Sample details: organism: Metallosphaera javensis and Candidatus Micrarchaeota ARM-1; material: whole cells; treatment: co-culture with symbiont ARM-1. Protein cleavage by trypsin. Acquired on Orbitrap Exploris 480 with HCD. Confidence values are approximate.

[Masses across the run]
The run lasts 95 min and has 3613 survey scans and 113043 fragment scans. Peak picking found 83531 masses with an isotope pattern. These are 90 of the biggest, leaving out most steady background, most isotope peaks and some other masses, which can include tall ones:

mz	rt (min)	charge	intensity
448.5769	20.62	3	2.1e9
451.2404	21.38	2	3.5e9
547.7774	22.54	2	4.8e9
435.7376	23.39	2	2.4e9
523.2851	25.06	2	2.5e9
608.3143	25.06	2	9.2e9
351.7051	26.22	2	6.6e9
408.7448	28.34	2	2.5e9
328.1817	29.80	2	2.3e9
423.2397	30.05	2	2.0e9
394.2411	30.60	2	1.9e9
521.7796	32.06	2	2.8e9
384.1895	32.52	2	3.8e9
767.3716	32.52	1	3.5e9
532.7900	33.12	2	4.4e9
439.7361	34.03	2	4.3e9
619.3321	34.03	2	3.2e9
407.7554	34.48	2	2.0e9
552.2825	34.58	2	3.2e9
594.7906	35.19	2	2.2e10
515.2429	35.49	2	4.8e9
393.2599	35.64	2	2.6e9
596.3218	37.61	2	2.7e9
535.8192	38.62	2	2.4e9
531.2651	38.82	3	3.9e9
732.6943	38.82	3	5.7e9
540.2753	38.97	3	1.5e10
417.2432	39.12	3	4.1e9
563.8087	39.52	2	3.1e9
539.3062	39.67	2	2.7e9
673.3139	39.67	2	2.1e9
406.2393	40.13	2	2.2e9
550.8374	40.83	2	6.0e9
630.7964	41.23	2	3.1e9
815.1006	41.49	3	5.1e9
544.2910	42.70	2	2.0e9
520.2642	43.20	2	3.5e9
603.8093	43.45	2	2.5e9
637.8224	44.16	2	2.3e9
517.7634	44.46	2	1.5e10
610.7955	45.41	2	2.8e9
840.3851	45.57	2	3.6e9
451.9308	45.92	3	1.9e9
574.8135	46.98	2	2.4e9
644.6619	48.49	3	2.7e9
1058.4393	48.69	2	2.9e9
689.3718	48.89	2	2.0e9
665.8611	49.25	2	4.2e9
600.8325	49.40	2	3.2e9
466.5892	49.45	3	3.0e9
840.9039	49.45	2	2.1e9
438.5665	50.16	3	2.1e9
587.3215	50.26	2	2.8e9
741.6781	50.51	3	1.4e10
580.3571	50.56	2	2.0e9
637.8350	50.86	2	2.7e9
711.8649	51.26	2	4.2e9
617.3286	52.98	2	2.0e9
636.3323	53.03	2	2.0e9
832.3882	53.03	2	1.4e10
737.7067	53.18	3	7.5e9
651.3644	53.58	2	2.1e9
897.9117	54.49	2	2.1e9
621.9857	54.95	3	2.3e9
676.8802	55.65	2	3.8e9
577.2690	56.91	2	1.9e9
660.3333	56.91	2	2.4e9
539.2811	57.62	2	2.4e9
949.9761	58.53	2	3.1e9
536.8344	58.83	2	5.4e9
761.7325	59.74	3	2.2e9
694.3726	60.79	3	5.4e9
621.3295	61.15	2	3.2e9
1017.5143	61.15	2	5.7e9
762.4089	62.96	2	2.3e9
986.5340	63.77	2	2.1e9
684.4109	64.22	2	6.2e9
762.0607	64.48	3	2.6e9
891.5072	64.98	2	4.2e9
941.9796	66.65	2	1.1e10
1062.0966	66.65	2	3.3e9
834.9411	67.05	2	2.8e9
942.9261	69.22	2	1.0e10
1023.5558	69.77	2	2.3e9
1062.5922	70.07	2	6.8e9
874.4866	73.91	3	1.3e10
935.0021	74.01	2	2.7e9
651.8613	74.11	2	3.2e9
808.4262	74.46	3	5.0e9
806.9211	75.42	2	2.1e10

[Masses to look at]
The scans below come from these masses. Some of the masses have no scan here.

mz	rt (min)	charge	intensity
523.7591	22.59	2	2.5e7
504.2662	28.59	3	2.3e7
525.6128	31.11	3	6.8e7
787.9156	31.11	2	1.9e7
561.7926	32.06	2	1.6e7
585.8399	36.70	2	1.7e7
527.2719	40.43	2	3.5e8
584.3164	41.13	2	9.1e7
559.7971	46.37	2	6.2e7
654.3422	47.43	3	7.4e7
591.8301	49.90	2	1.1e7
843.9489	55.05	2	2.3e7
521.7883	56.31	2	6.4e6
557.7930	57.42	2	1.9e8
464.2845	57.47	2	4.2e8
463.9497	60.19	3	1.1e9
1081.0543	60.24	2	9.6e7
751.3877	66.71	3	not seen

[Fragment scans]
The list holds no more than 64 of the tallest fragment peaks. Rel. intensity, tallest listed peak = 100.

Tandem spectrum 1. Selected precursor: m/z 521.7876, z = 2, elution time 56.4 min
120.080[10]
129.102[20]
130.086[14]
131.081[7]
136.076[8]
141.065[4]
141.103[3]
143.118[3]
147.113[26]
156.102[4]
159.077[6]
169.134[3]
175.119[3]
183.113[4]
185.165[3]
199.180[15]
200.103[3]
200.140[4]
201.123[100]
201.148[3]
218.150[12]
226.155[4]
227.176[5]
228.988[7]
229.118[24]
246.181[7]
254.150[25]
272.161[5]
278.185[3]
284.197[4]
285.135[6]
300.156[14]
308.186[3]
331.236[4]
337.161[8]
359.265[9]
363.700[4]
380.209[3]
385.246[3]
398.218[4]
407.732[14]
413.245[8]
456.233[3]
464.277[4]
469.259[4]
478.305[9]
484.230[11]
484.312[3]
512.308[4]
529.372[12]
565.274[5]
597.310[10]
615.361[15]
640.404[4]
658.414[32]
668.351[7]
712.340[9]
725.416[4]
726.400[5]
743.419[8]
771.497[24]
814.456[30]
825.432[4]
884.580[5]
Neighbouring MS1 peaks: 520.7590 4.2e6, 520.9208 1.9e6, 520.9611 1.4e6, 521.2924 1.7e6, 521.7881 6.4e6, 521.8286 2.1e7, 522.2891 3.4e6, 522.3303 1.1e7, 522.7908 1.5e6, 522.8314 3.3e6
Assignment: DIAQHFLAK, 0.99
What each peak is:
120.080 imm F
129.102 y1-H2O
130.086 y1-NH3
147.113 y1
200.103 internal AQ
200.140 y2-H2O
201.123 a2
218.150 y2
229.118 b2
272.161 a3
285.135 internal HF
300.156 b3
308.186 y5++
331.236 y3
337.161 internal AQH
363.700 y6-NH3++
398.218 internal HFL
407.732 y7++
464.277 y8++
469.259 internal HFLA
478.305 y4
484.230 internal AQHF
565.274 b5
615.361 y5
712.340 b6
726.400 y6-NH3
743.419 y6
814.456 y7
825.432 b7

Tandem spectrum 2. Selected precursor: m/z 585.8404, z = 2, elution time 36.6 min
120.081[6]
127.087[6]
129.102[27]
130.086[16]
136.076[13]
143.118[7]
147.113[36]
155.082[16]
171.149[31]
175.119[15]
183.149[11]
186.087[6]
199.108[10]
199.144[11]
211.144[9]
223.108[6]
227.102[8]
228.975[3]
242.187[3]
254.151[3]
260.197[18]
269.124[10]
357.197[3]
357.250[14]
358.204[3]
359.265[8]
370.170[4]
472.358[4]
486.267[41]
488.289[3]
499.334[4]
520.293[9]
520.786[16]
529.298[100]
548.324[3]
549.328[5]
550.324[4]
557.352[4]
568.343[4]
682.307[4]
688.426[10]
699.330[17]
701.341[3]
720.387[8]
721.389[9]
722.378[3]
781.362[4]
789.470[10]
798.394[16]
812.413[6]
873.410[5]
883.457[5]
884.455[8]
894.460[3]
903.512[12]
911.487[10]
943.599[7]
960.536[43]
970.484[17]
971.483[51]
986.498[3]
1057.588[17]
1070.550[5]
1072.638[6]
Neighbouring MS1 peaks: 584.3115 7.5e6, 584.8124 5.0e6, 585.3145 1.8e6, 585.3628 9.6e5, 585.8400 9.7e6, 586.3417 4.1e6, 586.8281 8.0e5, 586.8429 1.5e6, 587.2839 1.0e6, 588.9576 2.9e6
Assignment: IPGNTSEIVIK, 0.99
What each peak is:
127.087 internal PG-CO
129.102 y1-H2O
130.086 y1-NH3
147.113 y1
155.082 internal PG
183.149 a2
211.144 b2
242.187 y2-H2O
260.197 y2
269.124 internal PGN
359.265 y3
370.170 internal PGNT
520.293 y10-H2O++
520.786 y10-NH3++
529.298 y10++
682.307 b7-NH3
688.426 y6
699.330 b7
789.470 y7
812.413 b8
894.460 b9-NH3
903.512 y8
911.487 b9
960.536 y9
1057.588 y10

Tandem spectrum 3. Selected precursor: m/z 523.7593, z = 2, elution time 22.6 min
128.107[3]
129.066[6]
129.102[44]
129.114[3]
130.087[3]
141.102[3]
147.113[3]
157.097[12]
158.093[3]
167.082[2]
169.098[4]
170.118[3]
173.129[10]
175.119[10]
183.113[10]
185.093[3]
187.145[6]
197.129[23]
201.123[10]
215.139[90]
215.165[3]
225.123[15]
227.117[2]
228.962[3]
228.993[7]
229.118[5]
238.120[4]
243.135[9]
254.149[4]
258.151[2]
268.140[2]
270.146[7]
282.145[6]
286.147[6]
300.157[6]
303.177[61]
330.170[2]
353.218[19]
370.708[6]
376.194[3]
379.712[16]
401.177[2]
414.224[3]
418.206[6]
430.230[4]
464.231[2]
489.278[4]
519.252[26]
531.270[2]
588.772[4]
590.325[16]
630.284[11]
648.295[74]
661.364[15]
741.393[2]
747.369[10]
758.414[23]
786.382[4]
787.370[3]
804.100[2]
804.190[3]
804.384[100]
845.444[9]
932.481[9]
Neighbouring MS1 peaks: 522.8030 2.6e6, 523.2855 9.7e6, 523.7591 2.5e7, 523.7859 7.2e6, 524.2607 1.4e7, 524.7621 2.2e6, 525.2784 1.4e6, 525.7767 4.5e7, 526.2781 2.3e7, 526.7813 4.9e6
Assignment: EIGVETDQR, 0.99
What each peak is:
129.102 internal GV-CO
129.114 imm R
157.097 internal GV
158.093 y1-NH3
175.119 y1
201.123 internal VE-CO
215.139 a2
225.123 b2-H2O
229.118 internal VE
243.135 b2
282.145 b3-H2O
286.147 y2-NH3
300.157 b3
303.177 y2
401.177 y3-NH3
418.206 y3
519.252 y4
630.284 y5-H2O
648.295 y5
747.369 y6
786.382 y7-H2O
787.370 y7-NH3
804.384 y7

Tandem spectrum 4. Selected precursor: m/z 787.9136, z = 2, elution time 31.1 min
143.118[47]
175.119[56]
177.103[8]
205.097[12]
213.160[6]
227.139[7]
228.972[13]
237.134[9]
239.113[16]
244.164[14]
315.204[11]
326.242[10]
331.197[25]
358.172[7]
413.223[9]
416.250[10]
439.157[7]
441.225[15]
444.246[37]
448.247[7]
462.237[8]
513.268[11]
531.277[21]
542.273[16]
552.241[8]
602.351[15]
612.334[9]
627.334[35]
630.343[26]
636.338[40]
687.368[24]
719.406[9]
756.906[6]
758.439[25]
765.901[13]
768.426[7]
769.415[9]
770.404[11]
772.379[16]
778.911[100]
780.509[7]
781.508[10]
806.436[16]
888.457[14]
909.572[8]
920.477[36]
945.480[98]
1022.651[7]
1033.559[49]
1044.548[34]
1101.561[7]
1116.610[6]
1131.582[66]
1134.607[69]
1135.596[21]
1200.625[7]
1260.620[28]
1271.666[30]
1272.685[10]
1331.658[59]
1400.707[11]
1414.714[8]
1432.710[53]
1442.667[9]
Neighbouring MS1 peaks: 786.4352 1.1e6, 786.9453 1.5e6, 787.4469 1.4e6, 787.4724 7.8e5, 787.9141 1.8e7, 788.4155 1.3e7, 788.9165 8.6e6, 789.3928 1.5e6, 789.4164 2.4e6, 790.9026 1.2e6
Assignment: GFVHTLNSTAVATTR, 0.90
What each peak is:
175.119 y1
177.103 a2
205.097 b2
441.225 b4
448.247 y4
542.273 b5
627.334 y12-H2O++
636.338 y12++
719.406 y7
778.911 p-H2O++
806.436 y8
920.477 y9
1033.559 y10
1116.610 y11-H2O
1134.607 y11
1271.666 y12
1400.707 b14

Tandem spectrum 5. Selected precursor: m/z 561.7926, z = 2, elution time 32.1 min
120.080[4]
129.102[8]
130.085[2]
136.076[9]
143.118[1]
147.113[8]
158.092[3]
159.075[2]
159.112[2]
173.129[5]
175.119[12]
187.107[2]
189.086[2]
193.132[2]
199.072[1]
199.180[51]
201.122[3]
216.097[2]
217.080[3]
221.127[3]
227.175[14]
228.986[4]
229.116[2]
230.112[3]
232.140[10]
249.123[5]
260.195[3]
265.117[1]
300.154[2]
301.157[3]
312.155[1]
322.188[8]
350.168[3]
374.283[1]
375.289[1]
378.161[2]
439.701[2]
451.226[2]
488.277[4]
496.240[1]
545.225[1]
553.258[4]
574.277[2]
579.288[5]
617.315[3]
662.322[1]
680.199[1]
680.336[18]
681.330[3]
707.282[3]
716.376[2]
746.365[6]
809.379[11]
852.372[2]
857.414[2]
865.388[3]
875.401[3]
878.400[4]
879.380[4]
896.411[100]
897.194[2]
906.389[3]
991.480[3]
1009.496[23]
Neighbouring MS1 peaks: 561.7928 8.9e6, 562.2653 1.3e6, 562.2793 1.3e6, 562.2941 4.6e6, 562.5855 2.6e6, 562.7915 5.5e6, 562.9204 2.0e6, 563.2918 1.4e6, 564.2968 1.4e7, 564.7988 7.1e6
Assignment: ILSETQEFR, 0.99
What each peak is:
120.080 imm F
158.092 y1-NH3
173.129 internal LS-CO
175.119 y1
189.086 internal SE-CO
199.072 internal SE-H2O
199.180 a2
201.122 internal LS
217.080 internal SE
227.175 b2
230.112 internal TQ
322.188 y2
439.701 y7-H2O++
451.226 y3
579.288 y4
662.322 y5-H2O
680.336 y5
809.379 y6
878.400 y7-H2O
879.380 y7-NH3
896.411 y7
991.480 y8-H2O
1009.496 y8

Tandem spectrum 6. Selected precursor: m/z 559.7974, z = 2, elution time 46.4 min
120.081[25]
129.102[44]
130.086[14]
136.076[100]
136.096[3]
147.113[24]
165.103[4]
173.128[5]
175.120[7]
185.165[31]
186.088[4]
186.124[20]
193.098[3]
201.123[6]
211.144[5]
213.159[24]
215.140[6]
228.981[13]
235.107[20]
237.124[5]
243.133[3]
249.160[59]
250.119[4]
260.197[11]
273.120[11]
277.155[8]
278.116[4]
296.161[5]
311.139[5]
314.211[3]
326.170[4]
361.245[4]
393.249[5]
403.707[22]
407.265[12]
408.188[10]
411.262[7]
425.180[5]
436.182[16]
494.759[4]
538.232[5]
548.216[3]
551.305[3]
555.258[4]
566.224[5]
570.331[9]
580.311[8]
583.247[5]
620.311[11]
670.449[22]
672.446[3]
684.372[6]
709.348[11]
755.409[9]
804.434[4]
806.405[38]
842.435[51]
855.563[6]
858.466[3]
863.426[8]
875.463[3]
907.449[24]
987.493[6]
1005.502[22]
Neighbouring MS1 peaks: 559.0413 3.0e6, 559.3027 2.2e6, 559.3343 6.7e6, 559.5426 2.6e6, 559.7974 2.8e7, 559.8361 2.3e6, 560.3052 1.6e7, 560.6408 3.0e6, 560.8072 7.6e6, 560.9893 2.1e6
Assignment: IYSANYFLK, 0.99
What each peak is:
120.081 imm F
129.102 y1-H2O
130.086 y1-NH3
136.076 imm Y
147.113 y1
186.088 internal AN
249.160 a2
250.119 internal NY-CO
260.197 y2
273.120 internal SAN
277.155 b2
278.116 internal NY
311.139 internal YF
407.265 y3
425.180 internal NYF
436.182 internal YSAN
570.331 y4
684.372 y5
755.409 y6
842.435 y7
987.493 y8-H2O
1005.502 y8

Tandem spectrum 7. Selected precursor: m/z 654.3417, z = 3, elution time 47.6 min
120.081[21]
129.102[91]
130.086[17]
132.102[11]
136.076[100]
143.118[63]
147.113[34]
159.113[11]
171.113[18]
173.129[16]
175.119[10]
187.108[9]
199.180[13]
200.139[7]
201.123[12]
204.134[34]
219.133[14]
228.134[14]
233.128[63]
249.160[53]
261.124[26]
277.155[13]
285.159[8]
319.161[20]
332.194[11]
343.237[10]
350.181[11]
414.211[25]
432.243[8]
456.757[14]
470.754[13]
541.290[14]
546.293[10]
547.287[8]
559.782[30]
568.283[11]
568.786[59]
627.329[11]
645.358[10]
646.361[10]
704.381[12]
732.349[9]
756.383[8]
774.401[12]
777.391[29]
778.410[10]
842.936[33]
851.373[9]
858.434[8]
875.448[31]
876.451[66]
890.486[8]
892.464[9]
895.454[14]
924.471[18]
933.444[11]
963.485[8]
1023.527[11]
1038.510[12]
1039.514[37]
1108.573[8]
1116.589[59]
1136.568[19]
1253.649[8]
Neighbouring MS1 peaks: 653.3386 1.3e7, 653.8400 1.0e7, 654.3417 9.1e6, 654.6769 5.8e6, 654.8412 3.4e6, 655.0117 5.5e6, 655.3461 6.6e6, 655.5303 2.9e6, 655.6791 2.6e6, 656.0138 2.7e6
Assignment: IYGVQFHPESVGTTLGQK, 0.90
What each peak is:
120.081 imm F
129.102 y1-H2O
130.086 y1-NH3
136.076 imm Y
147.113 y1
249.160 a2
277.155 b2
332.194 y3
414.211 b7-H2O++
627.329 y12++
756.383 y14-NH3++
842.936 y16++
890.486 y9
924.471 y17++
1116.589 y11
1253.649 y12

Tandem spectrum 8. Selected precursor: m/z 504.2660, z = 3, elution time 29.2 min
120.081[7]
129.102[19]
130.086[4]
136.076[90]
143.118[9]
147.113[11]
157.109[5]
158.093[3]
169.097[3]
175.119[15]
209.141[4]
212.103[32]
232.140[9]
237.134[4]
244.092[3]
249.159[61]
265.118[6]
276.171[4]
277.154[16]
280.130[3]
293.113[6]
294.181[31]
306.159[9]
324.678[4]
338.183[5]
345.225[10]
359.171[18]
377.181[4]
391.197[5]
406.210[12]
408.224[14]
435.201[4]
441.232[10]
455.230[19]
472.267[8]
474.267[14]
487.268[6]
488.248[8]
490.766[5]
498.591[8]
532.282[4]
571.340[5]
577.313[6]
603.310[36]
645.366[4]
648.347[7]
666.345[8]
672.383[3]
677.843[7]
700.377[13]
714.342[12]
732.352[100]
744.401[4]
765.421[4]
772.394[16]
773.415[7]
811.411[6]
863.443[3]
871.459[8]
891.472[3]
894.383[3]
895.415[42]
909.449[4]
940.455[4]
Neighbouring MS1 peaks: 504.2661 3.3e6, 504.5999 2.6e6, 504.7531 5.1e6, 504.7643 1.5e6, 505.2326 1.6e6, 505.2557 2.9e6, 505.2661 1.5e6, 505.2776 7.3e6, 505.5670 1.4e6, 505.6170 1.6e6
Assignment: RPAFLEYAKEMR, 0.65
What each peak is:
120.081 imm F
136.076 imm Y
157.109 y1-H2O
158.093 y1-NH3
175.119 y1
237.134 b2-NH3
306.159 y2
435.201 y3
472.267 b4
498.591 p-NH3+++
677.843 y11++

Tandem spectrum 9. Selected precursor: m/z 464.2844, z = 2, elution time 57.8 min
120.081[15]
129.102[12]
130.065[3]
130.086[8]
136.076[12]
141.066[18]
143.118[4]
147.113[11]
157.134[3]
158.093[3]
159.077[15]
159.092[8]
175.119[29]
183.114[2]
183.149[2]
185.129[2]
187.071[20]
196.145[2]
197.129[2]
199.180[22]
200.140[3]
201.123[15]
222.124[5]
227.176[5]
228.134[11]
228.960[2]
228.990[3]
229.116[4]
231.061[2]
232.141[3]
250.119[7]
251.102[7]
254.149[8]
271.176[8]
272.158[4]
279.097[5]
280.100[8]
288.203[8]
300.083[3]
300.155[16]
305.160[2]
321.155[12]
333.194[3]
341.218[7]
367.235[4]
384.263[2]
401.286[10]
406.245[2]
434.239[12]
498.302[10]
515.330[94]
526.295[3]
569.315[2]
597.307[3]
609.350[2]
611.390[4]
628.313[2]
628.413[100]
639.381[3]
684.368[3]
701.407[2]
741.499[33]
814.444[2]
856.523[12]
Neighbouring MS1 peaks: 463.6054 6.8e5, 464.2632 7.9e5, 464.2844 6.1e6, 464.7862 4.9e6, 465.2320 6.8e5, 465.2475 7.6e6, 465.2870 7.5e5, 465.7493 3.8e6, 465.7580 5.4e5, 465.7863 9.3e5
Assignment: ADIINLLR, 0.99
What each peak is:
158.093 y1-NH3
159.077 a2
175.119 y1
187.071 b2
199.180 internal II-CO
200.140 internal IN-CO
201.123 internal DI-CO
227.176 internal II
228.134 internal IN
229.116 internal DI
271.176 y2-NH3
272.158 a3
288.203 y2
300.155 b3
341.218 internal IIN
384.263 y3-NH3
401.286 y3
498.302 y4-NH3
515.330 y4
611.390 y5-NH3
628.413 y5
741.499 y6
856.523 y7

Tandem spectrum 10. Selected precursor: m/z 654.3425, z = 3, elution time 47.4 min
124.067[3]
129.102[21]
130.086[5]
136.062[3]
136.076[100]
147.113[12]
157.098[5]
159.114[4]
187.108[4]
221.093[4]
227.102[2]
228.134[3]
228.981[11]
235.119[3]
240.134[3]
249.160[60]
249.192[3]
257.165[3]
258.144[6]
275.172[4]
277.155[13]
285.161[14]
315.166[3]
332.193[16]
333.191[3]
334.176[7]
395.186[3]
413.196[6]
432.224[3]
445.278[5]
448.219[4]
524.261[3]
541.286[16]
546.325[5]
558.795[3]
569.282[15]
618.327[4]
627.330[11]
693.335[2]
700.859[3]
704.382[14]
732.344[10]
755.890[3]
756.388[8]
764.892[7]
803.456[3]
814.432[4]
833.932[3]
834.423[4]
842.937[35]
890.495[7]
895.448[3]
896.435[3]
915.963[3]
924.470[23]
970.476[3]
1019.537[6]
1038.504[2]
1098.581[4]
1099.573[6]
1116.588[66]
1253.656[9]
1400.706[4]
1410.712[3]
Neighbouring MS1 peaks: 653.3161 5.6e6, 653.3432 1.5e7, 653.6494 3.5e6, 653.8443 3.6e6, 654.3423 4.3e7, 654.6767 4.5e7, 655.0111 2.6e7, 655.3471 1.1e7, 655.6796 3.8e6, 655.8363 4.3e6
The same precursor as scan 7 and at about the same time. Shared peaks include scan 7's y1, y3, y9, y11, y12, y12++, y16++ and y17++.
Assignment: IYGVQFHPESVGTTLGQK, 0.99
What each peak is:
129.102 y1-H2O
130.086 y1-NH3
136.076 imm Y
147.113 y1
157.098 internal GV
159.114 internal SV-CO
187.108 internal SV
221.093 internal YG
227.102 internal PE
228.134 internal VQ
235.119 internal HP
249.160 a2
258.144 y2-NH3
275.172 y2
277.155 b2
315.166 y3-NH3
332.193 y3
334.176 b3
413.196 internal QFH
432.224 internal GVQF
445.278 y4
448.219 internal YGVQ
546.325 y5
558.795 y11++
618.327 y12-H2O++
627.330 y12++
700.859 y13++
755.890 y14-H2O++
764.892 y14++
803.456 y8
814.432 y15++
833.932 y16-H2O++
834.423 y16-NH3++
842.937 y16++
890.495 y9
915.963 y17-NH3++
924.470 y17++
1019.537 y10
1098.581 y11-H2O
1099.573 y11-NH3
1116.588 y11
1253.656 y12
1400.706 y13

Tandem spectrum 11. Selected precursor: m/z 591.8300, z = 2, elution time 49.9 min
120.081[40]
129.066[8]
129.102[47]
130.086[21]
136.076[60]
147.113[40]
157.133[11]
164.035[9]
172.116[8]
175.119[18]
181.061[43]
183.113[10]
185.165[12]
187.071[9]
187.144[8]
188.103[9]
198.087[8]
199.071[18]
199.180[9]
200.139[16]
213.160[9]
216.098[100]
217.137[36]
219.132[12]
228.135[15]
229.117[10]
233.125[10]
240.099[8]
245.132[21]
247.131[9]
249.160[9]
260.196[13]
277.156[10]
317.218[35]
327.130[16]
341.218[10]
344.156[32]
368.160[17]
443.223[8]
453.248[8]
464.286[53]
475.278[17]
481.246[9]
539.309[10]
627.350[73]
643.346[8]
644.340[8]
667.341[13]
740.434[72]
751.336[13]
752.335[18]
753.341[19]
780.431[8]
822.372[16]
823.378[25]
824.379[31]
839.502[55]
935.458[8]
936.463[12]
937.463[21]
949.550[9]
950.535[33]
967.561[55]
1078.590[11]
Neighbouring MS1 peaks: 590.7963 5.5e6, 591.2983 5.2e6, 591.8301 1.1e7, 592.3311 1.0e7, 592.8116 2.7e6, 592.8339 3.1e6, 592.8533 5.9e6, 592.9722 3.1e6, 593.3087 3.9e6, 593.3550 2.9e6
Assignment: SQQVIYFGLK, 0.99
What each peak is:
120.081 imm F
129.102 y1-H2O
130.086 y1-NH3
136.076 imm Y
147.113 y1
185.165 internal VI-CO
188.103 a2
198.087 b2-H2O
199.071 b2-NH3
200.139 internal QV-CO
213.160 internal VI
216.098 b2
228.135 internal QV
249.160 internal IY-CO
260.196 y2
277.156 internal IY
317.218 y3
327.130 b3-NH3
341.218 internal QVI
344.156 b3
368.160 internal YFG
443.223 b4
464.286 y4
481.246 internal IYFG
627.350 y5
740.434 y6
839.502 y7
950.535 y8-NH3
967.561 y8
1078.590 y9-NH3

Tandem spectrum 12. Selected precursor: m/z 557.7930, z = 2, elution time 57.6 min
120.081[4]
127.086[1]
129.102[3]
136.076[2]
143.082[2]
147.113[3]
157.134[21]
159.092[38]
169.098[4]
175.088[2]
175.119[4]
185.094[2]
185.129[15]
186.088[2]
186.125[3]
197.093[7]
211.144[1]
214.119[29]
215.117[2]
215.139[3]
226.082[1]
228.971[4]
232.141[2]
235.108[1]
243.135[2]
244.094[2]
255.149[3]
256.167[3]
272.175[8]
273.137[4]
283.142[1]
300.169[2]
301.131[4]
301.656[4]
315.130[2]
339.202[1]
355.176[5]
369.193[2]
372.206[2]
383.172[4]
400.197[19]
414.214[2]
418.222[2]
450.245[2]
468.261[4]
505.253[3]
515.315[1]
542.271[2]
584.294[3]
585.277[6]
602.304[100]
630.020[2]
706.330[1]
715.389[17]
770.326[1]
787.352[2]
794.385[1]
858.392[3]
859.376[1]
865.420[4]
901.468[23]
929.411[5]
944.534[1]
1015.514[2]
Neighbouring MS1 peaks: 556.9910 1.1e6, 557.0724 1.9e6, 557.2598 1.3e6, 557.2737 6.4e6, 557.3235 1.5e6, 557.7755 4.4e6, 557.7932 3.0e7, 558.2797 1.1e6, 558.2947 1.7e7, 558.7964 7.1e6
Assignment: VNWIPSWGR, 0.99
What each peak is:
159.092 imm W
175.119 y1
185.094 internal PS
186.125 a2
197.093 b2-NH3
211.144 internal IP
214.119 b2
232.141 y2
272.175 internal WI-CO
273.137 internal NW-CO
300.169 internal WI
301.131 internal NW
301.656 y5++
372.206 a3
383.172 b3-NH3
400.197 b3
414.214 internal NWI
418.222 y3
505.253 y4
584.294 y5-H2O
585.277 y5-NH3
602.304 y5
715.389 y6
901.468 y7
1015.514 y8

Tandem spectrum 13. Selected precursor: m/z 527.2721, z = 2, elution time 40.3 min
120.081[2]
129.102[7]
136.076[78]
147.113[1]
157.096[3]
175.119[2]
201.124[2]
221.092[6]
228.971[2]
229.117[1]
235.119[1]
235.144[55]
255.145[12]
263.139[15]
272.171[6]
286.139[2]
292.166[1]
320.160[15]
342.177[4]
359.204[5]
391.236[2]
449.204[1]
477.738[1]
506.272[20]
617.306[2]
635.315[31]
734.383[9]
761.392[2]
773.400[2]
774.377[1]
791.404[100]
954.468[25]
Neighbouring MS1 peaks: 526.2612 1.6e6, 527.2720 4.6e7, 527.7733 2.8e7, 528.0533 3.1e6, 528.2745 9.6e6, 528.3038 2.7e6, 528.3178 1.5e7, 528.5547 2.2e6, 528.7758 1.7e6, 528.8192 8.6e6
Assignment: VYGVEFSPR, 0.99
What each peak is:
120.081 imm F
129.102 internal GV-CO
136.076 imm Y
157.096 internal GV
175.119 y1
201.124 internal VE-CO
221.092 internal YG
229.117 internal VE
235.144 a2
255.145 y2-NH3
263.139 b2
272.171 y2
286.139 internal GVE
292.166 a3
320.160 b3
342.177 y3-NH3
359.204 y3
449.204 internal YGVE
477.738 y8++
506.272 y4
617.306 y5-H2O
635.315 y5
734.383 y6
773.400 y7-H2O
774.377 y7-NH3
791.404 y7
954.468 y8

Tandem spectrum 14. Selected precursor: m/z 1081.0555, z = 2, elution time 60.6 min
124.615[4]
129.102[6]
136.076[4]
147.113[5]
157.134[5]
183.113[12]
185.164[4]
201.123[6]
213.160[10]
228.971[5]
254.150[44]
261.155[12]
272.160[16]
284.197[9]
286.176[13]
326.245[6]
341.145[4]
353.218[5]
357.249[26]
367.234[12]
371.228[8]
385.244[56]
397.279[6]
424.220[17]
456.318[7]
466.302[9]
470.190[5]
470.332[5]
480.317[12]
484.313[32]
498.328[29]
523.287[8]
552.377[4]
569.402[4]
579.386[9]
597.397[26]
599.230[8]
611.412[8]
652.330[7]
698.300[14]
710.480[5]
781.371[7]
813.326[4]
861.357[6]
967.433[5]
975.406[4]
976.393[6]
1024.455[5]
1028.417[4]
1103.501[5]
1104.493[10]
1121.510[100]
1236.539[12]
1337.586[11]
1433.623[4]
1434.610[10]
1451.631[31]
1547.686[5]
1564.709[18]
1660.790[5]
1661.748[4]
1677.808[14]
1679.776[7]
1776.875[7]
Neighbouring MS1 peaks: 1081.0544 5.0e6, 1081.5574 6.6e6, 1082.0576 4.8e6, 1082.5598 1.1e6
Assignment: VTAIVLINTDPGGEEEVYNK, 0.99
What each peak is:
129.102 y1-H2O
136.076 imm Y
147.113 y1
183.113 b2-H2O
185.164 internal IV-CO
201.123 b2
213.160 internal IV
254.150 b3-H2O
261.155 y2
272.160 b3
284.197 internal AIV
286.176 internal TAI
326.245 internal IVL
341.145 internal PGGE
357.249 a4
367.234 b4-H2O
385.244 b4
397.279 internal AIVL
424.220 y3
456.318 a5
466.302 b5-H2O
470.190 internal PGGEE
484.313 b5
523.287 y4
569.402 a6
579.386 b6-H2O
597.397 b6
599.230 internal PGGEEE
652.330 y5
710.480 b7
781.371 y6
967.433 y8
1024.455 y9
1103.501 y10-H2O
1104.493 y10-NH3
1121.510 y10
1236.539 y11
1337.586 y12
1433.623 y13-H2O
1434.610 y13-NH3
1451.631 y13
1547.686 y14-NH3
1564.709 y14
1677.808 y15
1776.875 y16

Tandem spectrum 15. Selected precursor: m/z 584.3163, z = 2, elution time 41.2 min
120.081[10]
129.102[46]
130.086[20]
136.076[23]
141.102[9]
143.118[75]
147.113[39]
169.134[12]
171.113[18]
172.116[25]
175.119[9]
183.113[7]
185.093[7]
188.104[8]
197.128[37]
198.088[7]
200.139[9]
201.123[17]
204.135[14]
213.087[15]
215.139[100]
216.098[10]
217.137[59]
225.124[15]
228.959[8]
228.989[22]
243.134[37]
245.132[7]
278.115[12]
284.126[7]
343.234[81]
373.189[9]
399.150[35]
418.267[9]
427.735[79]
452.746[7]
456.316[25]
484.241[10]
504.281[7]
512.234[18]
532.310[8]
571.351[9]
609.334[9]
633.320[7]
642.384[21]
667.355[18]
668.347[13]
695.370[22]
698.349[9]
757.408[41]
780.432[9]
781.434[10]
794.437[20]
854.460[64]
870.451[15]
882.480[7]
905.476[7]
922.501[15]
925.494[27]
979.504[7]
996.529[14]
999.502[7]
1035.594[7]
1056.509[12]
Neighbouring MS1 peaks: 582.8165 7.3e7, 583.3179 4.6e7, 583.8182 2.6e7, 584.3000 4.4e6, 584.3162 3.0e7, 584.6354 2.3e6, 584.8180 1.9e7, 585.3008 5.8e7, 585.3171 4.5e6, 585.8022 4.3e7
Assignment: EIAPDADIPVK, 0.99
What each peak is:
129.102 y1-H2O
130.086 y1-NH3
147.113 y1
169.134 internal PV-CO
185.093 internal PD-CO
197.128 internal PV
213.087 internal PD
215.139 a2
225.124 b2-H2O
243.134 b2
284.126 internal APD
343.234 y3
399.150 internal PDAD
427.735 y8++
456.316 y4
512.234 internal PDADI
571.351 y5
642.384 y6
757.408 y7
854.460 y8
925.494 y9

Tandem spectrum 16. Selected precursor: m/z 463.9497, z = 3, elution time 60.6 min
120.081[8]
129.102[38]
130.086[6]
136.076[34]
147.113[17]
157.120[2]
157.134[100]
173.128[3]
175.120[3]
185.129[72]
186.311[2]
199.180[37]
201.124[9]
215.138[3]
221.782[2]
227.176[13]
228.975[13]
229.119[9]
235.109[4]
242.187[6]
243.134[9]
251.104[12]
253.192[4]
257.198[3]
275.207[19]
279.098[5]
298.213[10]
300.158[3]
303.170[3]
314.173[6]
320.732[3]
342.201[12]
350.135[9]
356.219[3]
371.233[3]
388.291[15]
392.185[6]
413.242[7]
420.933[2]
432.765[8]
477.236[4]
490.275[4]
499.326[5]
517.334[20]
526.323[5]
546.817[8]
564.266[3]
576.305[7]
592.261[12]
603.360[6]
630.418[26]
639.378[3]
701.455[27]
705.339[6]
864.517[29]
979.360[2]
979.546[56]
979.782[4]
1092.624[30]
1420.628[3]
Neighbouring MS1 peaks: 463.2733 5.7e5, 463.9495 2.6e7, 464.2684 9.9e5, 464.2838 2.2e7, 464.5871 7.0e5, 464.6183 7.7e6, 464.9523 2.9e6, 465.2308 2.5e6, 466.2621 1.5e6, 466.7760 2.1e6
Assignment: no peptide assigned

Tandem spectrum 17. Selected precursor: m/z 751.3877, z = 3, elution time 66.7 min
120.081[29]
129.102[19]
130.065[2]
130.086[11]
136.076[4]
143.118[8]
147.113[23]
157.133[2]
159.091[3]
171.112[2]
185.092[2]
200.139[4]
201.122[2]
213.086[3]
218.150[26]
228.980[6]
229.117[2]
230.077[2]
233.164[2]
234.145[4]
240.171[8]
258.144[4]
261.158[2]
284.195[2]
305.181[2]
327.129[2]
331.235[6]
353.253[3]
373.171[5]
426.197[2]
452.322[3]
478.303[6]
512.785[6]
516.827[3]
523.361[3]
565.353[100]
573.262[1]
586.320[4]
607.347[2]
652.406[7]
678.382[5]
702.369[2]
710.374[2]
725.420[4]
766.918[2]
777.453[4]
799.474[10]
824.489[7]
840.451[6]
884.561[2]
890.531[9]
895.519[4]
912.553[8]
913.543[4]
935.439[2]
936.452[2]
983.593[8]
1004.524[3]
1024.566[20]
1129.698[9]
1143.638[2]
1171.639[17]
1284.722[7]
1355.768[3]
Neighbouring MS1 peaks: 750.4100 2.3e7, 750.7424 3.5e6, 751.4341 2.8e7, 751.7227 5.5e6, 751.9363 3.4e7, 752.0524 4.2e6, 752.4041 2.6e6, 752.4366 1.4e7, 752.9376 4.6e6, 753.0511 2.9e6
Assignment: FPDNVFIVQARPETFWASK, 0.90
What each peak is:
120.081 imm F
129.102 y1-H2O
130.086 y1-NH3
147.113 y1
159.091 imm W
234.145 y2
305.181 y3
426.197 y7-NH3++
573.262 b5
702.369 y18+++
710.374 y12++
766.918 y13++
840.451 y14++
1004.524 y17++

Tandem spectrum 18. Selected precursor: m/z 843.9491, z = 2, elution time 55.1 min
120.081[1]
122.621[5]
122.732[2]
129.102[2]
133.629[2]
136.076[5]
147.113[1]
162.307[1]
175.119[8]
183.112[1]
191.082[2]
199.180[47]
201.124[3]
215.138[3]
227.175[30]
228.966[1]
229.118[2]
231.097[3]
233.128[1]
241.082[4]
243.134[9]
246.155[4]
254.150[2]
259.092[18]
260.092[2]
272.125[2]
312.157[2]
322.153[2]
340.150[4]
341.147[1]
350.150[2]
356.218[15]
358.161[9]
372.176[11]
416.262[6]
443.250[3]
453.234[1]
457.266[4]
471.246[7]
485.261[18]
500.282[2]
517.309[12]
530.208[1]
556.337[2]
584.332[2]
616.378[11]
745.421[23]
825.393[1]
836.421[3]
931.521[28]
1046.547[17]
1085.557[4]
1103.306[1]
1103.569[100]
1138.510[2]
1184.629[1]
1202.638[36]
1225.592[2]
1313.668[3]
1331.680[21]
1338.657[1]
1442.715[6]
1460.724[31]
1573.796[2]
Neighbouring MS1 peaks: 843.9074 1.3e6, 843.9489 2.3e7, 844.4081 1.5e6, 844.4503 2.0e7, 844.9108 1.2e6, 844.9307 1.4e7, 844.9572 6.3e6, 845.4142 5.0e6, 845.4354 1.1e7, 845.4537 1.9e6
Assignment: IIEEVGDSVEVTGLAR, 0.99
What each peak is:
175.119 y1
183.112 internal VT-H2O
199.180 a2
201.124 internal VT
215.138 internal IE-CO
227.175 b2
229.118 internal EV
231.097 internal EE-CO
241.082 internal EE-H2O
243.134 internal IE
246.155 y2
259.092 internal EE
272.125 internal VGD
340.150 internal EEV-H2O
356.218 b3
358.161 internal EEV
372.176 internal IEE
416.262 y4
457.266 a4
471.246 internal IEEV
485.261 b4
500.282 y5-NH3
517.309 y5
556.337 a5
584.332 b5
616.378 y6
745.421 y7
825.393 b8-H2O
931.521 y9
1046.547 y10
1085.557 y11-H2O
1103.569 y11
1184.629 y12-H2O
1202.638 y12
1313.668 y13-H2O
1331.680 y13
1442.715 y14-H2O
1460.724 y14
1573.796 y15

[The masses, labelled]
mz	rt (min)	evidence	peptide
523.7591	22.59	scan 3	EIGVETDQR
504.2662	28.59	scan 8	RPAFLEYAKEMR (uncertain)
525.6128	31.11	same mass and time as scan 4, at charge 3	GFVHTLNSTAVATTR
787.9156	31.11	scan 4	GFVHTLNSTAVATTR
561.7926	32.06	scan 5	ILSETQEFR
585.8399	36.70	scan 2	IPGNTSEIVIK
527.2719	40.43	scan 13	VYGVEFSPR
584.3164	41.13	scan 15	EIAPDADIPVK
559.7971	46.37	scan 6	IYSANYFLK
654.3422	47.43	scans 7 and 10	IYGVQFHPESVGTTLGQK
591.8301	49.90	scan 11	SQQVIYFGLK
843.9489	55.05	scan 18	IIEEVGDSVEVTGLAR
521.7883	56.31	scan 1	DIAQHFLAK
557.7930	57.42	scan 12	VNWIPSWGR
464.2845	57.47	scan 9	ADIINLLR
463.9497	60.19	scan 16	no label
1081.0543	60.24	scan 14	VTAIVLINTDPGGEEEVYNK
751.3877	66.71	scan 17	FPDNVFIVQARPETFWASK